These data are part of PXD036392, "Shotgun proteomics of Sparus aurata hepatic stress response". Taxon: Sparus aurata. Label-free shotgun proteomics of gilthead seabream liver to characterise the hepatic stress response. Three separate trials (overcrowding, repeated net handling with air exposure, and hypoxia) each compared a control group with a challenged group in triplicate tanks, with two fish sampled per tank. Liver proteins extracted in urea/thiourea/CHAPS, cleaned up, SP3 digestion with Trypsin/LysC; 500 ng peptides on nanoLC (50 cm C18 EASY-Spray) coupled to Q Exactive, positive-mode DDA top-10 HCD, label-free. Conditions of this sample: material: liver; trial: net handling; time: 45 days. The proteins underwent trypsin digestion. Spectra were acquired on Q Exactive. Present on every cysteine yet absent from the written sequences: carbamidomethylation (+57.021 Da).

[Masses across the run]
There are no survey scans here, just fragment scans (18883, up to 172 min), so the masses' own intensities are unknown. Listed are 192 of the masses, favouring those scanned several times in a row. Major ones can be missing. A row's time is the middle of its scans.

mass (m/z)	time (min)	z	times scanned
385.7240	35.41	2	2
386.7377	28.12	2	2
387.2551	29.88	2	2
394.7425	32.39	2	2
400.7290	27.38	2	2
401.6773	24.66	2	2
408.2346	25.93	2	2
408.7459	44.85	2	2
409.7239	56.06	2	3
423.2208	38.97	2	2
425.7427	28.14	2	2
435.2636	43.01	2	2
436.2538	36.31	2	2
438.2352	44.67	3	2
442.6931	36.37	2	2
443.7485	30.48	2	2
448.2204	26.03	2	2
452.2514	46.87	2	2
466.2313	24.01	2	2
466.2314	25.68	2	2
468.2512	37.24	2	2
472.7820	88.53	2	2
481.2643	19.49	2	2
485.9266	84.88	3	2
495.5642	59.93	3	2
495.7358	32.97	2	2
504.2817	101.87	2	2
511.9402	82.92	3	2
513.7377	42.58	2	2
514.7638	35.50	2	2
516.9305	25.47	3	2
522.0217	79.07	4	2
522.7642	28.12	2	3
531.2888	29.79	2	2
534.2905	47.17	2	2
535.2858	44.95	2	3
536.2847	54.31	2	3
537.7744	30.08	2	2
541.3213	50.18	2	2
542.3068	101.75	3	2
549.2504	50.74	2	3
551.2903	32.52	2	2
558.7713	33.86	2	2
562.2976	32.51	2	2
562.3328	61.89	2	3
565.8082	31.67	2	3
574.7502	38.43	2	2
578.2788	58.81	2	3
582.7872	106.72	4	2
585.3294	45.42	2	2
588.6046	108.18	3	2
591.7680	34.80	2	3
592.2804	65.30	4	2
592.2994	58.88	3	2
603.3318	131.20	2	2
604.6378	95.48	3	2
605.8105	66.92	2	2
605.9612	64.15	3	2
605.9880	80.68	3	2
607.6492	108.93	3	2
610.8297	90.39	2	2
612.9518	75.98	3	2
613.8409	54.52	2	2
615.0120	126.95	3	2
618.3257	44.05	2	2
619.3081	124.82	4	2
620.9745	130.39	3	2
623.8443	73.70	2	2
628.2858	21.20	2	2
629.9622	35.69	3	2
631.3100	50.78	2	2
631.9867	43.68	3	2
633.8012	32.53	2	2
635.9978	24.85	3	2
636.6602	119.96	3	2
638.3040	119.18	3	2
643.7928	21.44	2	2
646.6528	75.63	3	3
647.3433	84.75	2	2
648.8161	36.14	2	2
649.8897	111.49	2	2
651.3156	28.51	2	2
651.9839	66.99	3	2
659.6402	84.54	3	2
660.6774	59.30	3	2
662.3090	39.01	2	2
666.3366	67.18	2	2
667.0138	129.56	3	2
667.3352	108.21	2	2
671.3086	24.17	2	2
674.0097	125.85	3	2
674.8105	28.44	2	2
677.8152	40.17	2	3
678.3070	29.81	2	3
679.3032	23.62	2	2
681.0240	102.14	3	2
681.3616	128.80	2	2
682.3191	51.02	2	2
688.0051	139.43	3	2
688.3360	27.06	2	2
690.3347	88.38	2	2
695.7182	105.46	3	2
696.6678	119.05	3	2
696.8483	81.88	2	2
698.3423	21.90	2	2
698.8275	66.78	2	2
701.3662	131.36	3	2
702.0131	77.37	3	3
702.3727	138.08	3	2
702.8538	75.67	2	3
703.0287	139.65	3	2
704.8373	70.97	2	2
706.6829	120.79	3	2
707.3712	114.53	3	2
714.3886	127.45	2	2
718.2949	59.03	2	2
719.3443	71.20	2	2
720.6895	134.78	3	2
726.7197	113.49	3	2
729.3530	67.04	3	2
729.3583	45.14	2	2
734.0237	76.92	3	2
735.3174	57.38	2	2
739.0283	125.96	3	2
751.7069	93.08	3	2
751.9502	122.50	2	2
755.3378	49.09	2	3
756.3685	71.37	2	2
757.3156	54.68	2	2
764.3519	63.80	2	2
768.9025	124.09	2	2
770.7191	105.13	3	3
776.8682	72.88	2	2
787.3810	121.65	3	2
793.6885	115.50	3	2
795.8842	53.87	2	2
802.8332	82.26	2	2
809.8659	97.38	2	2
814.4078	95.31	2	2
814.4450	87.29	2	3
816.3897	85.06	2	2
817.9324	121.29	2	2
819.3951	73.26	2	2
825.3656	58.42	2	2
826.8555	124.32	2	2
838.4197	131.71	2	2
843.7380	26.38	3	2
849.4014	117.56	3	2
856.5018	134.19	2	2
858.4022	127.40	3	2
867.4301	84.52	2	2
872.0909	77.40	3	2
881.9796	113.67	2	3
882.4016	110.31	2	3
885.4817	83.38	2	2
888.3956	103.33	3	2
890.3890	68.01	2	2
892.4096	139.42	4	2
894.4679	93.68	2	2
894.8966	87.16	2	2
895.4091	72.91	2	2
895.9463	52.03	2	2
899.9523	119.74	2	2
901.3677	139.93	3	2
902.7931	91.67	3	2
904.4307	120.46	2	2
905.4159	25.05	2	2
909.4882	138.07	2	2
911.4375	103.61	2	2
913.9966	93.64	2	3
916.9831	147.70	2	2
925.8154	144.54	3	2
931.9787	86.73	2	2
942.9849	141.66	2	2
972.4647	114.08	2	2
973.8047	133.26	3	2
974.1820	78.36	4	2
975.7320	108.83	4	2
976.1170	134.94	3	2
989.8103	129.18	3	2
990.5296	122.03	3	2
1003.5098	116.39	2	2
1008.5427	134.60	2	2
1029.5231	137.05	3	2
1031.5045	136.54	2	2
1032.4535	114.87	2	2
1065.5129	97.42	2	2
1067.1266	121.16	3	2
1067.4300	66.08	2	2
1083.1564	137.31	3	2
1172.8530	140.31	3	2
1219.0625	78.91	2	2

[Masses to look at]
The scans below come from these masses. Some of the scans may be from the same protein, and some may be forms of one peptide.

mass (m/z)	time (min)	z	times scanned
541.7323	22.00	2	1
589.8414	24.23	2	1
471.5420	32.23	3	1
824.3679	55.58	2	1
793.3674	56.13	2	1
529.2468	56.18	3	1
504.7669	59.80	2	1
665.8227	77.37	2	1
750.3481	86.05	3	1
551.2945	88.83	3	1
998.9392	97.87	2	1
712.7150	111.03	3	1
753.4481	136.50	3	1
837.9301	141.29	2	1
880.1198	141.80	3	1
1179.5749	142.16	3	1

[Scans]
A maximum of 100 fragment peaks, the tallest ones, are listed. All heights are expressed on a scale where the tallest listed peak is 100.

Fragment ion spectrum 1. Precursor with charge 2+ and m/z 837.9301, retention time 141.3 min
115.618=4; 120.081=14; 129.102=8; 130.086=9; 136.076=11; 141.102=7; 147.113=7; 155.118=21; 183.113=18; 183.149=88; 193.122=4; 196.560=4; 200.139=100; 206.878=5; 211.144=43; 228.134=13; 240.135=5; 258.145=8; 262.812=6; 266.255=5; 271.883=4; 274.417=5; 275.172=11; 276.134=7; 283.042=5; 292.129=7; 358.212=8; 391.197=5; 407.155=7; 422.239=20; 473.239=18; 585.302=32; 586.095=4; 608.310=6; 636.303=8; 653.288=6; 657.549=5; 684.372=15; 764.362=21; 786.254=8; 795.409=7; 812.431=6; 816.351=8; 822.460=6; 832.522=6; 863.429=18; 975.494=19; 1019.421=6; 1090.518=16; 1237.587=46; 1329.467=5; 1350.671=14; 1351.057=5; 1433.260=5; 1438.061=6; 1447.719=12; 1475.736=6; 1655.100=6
Shortlist:
  NIPIFDYQVYFQK: firm, 99%
From: Epoxide hydrolase 2, cytoplasmic (LOC115577027, A0A671Z0Y3)
Fragment ions: {"147.113": "y1", "275.172": "y2", "422.239": "y3", "585.302": "y4", "684.372": "y5", "812.431": "y6", "975.494": "y7", "1090.518": "y8", "1237.587": "y9", "1350.671": "y10", "1447.719": "y11", "228.134": "b2", "863.429": "b7", "129.102": "y1-H2O", "130.086": "y1-NH3", "258.145": "y2-NH3", "795.409": "y6-NH3", "200.139": "a2", "183.149": "internal-IP-CO", "211.144": "internal-IP", "276.134": "internal-FQ", "292.129": "internal-YQ", "358.212": "internal-PIF", "391.197": "internal-YQV", "407.155": "internal-DYQ", "473.239": "internal-PIFD", "636.303": "internal-PIFDY", "764.362": "internal-PIFDYQ", "120.081": "imm F", "136.076": "imm Y"}

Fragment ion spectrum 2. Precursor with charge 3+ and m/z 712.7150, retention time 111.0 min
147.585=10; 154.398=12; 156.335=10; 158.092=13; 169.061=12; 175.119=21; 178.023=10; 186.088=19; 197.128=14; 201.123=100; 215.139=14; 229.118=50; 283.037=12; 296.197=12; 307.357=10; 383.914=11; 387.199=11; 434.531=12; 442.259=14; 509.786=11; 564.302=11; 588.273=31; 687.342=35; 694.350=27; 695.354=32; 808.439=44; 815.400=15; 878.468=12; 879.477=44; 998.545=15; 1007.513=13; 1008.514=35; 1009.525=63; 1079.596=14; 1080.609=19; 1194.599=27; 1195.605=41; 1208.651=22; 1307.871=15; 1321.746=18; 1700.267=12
Shortlist:
  DILLRPELEEIQVSNPDR: good, 90%
From: NADH-cytochrome b5 reductase (CYB5R3, A0A671XFI9)
Fragment ions: {"175.119": "y1", "387.199": "y3", "588.273": "y5", "687.342": "y6", "815.400": "y7", "229.118": "b2", "1208.651": "b10", "1321.746": "b11", "158.092": "y1-NH3", "201.123": "a2"}

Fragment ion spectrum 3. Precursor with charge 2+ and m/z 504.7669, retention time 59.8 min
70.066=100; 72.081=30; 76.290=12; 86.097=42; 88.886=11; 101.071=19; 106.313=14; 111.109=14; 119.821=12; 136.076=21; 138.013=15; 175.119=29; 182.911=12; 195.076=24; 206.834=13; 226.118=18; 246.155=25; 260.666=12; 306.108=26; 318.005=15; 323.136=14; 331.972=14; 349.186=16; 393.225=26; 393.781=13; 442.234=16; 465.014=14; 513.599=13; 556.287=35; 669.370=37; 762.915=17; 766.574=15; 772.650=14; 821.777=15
Shortlist:
  NPQLYFAR: firm, 99%
From: Annexin (anxa13, A0A671X5Q3)
Fragment ions: {"175.119": "y1", "246.155": "y2", "393.225": "y3", "556.287": "y4", "669.370": "y5", "195.076": "b2-NH3", "323.136": "b3-NH3", "226.118": "internal-PQ", "70.066": "imm P", "86.097": "imm L/I", "101.071": "imm Q", "136.076": "imm Y"}

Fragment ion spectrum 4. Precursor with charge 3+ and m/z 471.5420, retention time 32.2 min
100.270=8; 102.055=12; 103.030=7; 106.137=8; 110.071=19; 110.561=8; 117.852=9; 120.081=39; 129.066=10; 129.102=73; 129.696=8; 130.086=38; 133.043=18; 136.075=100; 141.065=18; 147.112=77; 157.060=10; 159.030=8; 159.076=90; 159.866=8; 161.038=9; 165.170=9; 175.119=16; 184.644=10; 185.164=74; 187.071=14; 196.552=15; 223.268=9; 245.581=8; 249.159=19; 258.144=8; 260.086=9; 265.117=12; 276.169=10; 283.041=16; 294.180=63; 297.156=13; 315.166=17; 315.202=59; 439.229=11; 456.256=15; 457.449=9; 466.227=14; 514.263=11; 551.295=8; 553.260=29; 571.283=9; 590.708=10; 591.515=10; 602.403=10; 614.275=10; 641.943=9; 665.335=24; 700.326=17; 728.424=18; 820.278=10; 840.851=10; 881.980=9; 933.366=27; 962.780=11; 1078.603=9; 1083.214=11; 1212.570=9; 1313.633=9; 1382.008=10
Shortlist:
  DALRDECSGDFK: firm, 99%
From: Annexin (anxa13, A0A671X5Q3)
Fragment ions: {"147.112": "y1", "294.180": "y2", "466.227": "y4", "553.260": "y5", "187.071": "b2", "456.256": "b4", "571.283": "b5", "700.326": "b6", "129.102": "y1-H2O", "130.086": "y1-NH3", "276.169": "y2-H2O", "439.229": "b4-NH3", "159.076": "a2", "260.086": "internal-SGD", "514.263": "internal-LRDE", "102.055": "imm E", "120.081": "imm F", "133.043": "imm C(cam)"}

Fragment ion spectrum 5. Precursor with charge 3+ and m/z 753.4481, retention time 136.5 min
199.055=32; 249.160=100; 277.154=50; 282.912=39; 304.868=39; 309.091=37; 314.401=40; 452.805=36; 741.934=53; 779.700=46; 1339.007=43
Shortlist:
  IYILDLLHPRPTPVELQIK: tentative, 60%
From: Paraoxonase (LOC115567495, A0A671TVX3), if the peptide is right
Fragment ions: {"277.154": "b2", "249.160": "a2"}

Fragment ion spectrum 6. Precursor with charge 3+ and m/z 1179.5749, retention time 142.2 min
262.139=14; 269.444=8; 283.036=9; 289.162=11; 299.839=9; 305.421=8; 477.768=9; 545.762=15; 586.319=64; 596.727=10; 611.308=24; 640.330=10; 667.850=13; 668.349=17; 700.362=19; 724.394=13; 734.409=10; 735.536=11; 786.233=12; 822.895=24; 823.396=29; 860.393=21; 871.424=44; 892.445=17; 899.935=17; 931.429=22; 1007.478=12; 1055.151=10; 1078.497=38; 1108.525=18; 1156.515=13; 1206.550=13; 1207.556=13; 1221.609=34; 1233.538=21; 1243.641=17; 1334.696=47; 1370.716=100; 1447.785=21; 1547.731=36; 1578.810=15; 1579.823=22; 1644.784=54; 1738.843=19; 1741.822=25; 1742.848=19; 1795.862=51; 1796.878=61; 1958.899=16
Shortlist:
  ERLPPPSDDTLILMCGPPPMIQFACNPNLDK: firm, 99%
From: NADH-cytochrome b5 reductase (CYB5R3, A0A671XFI9)
Fragment ions: {"262.139": "y2", "586.319": "y5", "700.362": "y6", "860.393": "y7", "931.429": "y8", "1078.497": "y9", "1206.550": "y10", "1547.731": "y13", "1644.784": "y14", "822.895": "y14++", "1741.822": "y15", "871.424": "y15++", "899.935": "y16++", "1958.899": "y17", "892.445": "b8", "1007.478": "b9", "1108.525": "b10", "1221.609": "b11", "611.308": "b11++", "1334.696": "b12", "667.850": "b12++", "1447.785": "b13", "724.394": "b13++", "1578.810": "b14", "1738.843": "b15", "1795.862": "b16", "545.762": "b10-H2O++", "668.349": "b12++ isotope", "823.396": "y14++ isotope", "1207.556": "y10 isotope", "1579.823": "b14 isotope", "1796.878": "b16 isotope"}

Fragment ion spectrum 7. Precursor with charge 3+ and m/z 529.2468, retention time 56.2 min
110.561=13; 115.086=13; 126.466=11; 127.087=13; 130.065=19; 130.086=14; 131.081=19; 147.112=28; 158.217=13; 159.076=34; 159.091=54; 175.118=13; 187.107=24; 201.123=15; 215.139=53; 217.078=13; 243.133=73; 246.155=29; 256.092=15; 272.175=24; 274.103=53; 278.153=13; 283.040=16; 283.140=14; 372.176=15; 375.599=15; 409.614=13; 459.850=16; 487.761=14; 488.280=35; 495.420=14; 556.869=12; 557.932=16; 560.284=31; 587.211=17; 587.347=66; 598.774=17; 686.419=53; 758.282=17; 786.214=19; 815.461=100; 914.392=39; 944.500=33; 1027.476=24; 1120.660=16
Shortlist:
  TGDVWLGCHPNAMK: firm, 99%
From: Paraoxonase (LOC115567495, A0A671TVX3)
Fragment ions: {"147.112": "y1", "278.153": "y2", "560.284": "y5", "914.392": "y8", "1027.476": "y9", "159.076": "b2", "274.103": "b3", "130.086": "y1-NH3", "598.774": "y10-NH3++", "256.092": "b3-H2O", "131.081": "a2", "283.140": "internal-PNA", "159.091": "imm W"}
Further peaks fit a co-eluting peptide: IEEVVLEAR, 2+, precursor 529.30. Ions: y1 175.118, b2 243.133, y2 246.155, b3 372.176, y4 488.280, y5 587.347, y6 686.419, y7 815.461, y8 944.500

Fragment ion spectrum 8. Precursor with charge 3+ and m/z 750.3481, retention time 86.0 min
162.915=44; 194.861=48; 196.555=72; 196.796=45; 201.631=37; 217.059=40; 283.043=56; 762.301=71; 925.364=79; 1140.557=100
Shortlist:
  SDREPLVIDDIAYDNENDR: tentative, 60%
From: Metalloendopeptidase (LOC115586108, A0A671XG91), if the peptide is right
Fragment ions: {"762.301": "y6", "925.364": "y7", "1140.557": "b10"}

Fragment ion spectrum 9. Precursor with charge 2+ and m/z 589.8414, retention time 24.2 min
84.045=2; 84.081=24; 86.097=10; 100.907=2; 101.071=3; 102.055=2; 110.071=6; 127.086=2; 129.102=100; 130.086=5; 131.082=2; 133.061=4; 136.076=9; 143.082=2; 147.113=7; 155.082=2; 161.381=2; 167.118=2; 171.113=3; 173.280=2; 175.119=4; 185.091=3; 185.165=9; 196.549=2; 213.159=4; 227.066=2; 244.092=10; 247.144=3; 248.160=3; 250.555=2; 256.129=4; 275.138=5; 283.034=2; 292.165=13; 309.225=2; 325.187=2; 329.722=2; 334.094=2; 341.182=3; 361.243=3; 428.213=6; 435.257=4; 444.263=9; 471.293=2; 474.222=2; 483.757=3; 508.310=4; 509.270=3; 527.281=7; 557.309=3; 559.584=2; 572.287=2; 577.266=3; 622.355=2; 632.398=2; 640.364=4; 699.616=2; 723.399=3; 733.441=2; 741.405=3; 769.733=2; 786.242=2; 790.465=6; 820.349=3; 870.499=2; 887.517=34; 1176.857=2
Shortlist:
  YKPGTTAVLTK: firm, 99%
From: Proteasome subunit beta (PSMB10, A0A671VLI8)
Fragment ions: {"147.113": "y1", "248.160": "y2", "361.243": "y3", "632.398": "y6", "733.441": "y7", "790.465": "y8", "887.517": "y9", "444.263": "y9++", "508.310": "y10++", "292.165": "b2", "129.102": "y1-H2O", "130.086": "y1-NH3", "870.499": "y9-NH3", "435.257": "y9-H2O++", "275.138": "b2-NH3", "256.129": "internal-PGT", "428.213": "internal-PGTTA", "527.281": "internal-PGTTAV", "84.081": "imm K-NH3", "86.097": "imm L/I", "136.076": "imm Y"}

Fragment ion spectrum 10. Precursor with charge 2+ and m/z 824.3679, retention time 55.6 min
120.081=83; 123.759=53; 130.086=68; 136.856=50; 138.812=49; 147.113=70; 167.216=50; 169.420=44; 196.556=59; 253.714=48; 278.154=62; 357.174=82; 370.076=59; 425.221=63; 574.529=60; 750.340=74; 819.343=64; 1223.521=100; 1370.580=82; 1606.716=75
Shortlist:
  SDREYVTQEDFMK: good, 90%
From: 26S proteasome regulatory subunit 10B (PSMC6, A0A671TVJ8)
Fragment ions: {"147.113": "y1", "278.154": "y2", "425.221": "y3", "750.340": "b6", "1223.521": "b10", "1370.580": "b11", "130.086": "y1-NH3", "120.081": "imm F"}

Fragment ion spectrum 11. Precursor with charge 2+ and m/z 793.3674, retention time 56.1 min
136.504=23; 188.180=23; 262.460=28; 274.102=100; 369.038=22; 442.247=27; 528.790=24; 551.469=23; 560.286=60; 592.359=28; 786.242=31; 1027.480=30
The same neutral mass as scan 7, at another charge and at about the same time. Recurring here: that scan's b3, y5 and y9.
Shortlist:
  TGDVWLGCHPNAMK: tentative, 60%
From: Paraoxonase (LOC115567495, A0A671TVX3), if the peptide is right
Fragment ions: {"560.286": "y5", "1027.480": "y9", "274.102": "b3"}

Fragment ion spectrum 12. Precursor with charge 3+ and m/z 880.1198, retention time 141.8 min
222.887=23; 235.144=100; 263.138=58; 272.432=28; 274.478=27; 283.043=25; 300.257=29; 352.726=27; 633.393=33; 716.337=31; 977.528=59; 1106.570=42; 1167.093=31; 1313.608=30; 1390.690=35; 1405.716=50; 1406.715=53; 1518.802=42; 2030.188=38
Shortlist:
  VYEQLSGTEILDAIENETSGTLKK: good, 90%
From: Annexin (anxa13, A0A671X5Q3)
Fragment ions: {"633.393": "y6", "977.528": "y9", "1106.570": "y10", "1405.716": "y13", "1518.802": "y14", "263.138": "b2", "235.144": "a2", "1406.715": "y13 isotope"}

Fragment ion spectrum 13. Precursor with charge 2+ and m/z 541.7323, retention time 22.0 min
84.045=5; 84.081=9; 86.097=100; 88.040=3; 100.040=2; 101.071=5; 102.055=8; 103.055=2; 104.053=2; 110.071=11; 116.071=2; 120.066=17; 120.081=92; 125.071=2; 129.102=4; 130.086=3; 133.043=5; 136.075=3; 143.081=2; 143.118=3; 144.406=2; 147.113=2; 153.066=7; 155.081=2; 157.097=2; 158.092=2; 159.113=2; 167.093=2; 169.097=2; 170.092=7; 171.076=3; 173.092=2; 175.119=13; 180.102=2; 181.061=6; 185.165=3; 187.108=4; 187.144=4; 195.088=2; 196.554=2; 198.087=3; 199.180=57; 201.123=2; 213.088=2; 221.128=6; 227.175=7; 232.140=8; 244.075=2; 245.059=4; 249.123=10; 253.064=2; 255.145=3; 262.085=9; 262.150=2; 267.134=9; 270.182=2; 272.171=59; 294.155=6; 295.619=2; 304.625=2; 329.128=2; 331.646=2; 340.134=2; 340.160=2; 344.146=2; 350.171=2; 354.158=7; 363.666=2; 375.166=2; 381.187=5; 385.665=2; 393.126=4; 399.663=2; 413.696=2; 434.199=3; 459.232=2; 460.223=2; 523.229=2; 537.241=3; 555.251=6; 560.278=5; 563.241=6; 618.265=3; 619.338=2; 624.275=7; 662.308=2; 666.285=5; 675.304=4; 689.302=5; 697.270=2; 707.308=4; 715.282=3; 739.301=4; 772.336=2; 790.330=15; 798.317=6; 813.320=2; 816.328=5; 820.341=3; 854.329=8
Shortlist:
  VGHSSSCTFT: firm, 99%
From: NADH-cytochrome b5 reductase (CYB5R3, A0A671XFI9)
Fragment ions: {"120.066": "y1", "267.134": "y2", "157.097": "b2", "294.155": "b3", "381.187": "b4", "555.251": "b6", "715.282": "b7", "816.328": "b8", "102.055": "y1-H2O", "249.123": "y2-H2O", "350.171": "y3-H2O", "537.241": "b6-H2O", "697.270": "b7-H2O", "798.317": "b8-H2O", "399.663": "b8-H2O++", "129.102": "a2", "110.071": "imm H", "120.081": "imm F", "133.043": "imm C(cam)"}

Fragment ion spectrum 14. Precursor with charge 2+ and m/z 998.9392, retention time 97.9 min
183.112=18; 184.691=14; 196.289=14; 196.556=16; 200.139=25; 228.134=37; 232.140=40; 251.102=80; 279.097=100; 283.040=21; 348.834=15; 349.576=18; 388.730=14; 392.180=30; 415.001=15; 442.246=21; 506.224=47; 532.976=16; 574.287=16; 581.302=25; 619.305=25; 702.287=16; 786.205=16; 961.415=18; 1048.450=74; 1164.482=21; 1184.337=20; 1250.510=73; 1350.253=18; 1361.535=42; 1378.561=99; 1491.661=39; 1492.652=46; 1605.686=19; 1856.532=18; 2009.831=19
Shortlist:
  DYLNIQSDSGCYSYVGR: firm, 99%
From: Metalloendopeptidase (LOC115586108, A0A671XG91)
Fragment ions: {"232.140": "y2", "581.302": "y5", "961.415": "y8", "1048.450": "y9", "1250.510": "y11", "1378.561": "y12", "1491.661": "y13", "1605.686": "y14", "279.097": "b2", "392.180": "b3", "506.224": "b4", "619.305": "b5", "1361.535": "y12-NH3", "251.102": "a2", "200.139": "internal-LN-CO", "228.134": "internal-LN", "1492.652": "y13 isotope"}

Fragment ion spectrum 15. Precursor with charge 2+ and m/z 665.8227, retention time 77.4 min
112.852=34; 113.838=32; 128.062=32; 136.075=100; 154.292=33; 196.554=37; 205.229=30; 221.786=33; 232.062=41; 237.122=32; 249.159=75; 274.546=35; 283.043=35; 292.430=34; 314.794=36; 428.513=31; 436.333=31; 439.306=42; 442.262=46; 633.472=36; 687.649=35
Shortlist: unknown

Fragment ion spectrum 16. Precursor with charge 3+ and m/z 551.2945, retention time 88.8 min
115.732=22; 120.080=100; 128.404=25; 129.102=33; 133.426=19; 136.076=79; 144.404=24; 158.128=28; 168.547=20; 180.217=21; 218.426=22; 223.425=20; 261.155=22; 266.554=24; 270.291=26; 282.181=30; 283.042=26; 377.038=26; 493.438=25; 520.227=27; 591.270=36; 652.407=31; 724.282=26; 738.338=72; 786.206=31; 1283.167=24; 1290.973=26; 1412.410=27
Shortlist:
  EKPLALYVFSQDNK: good, 90%
From: Aldehyde dehydrogenase (aldh3a2b, A0A671W9Z7)
Fragment ions: {"261.155": "y2", "591.270": "y5", "738.338": "y6", "652.407": "b6", "129.102": "y1-H2O", "282.181": "internal-PLA", "120.080": "imm F", "136.076": "imm Y"}

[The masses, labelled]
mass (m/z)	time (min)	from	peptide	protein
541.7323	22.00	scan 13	VGHSSSCTFT	CYB5R3
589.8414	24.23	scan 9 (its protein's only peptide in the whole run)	YKPGTTAVLTK	PSMB10 (rests on one peptide)
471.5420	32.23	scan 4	DALRDECSGDFK	anxa13
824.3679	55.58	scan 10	SDREYVTQEDFMK	PSMC6
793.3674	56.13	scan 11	TGDVWLGCHPNAMK (uncertain)	Paraoxonase (A0A671TVX3), if the peptide is right
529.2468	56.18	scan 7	TGDVWLGCHPNAMK	Paraoxonase (A0A671TVX3)
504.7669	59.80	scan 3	NPQLYFAR	anxa13
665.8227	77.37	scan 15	unknown	-
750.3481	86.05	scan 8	SDREPLVIDDIAYDNENDR (uncertain)	Metalloendopeptidase (A0A671XG91), if the peptide is right
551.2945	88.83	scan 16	EKPLALYVFSQDNK	aldh3a2b
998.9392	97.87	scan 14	DYLNIQSDSGCYSYVGR	Metalloendopeptidase (A0A671XG91)
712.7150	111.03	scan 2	DILLRPELEEIQVSNPDR	CYB5R3
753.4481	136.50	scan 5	IYILDLLHPRPTPVELQIK (uncertain)	Paraoxonase (A0A671TVX3), if the peptide is right
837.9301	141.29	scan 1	NIPIFDYQVYFQK	Epoxide hydrolase 2, cytoplasmic (A0A671Z0Y3)
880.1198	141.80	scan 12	VYEQLSGTEILDAIENETSGTLKK	anxa13
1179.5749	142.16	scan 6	ERLPPPSDDTLILMCGPPPMIQFACNPNLDK	CYB5R3

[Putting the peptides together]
- Scans 2, 6 and 13: 3 peptides of NADH-cytochrome b5 reductase (CYB5R3, A0A671XFI9). These scans cover residues 236-253 and 281-321 of its 322 residues.
- Scans 3, 4 and 12: 3 peptides of Annexin (anxa13, A0A671X5Q3). These scans cover residues 239-262, 273-280 and 325-336 of its 344 residues.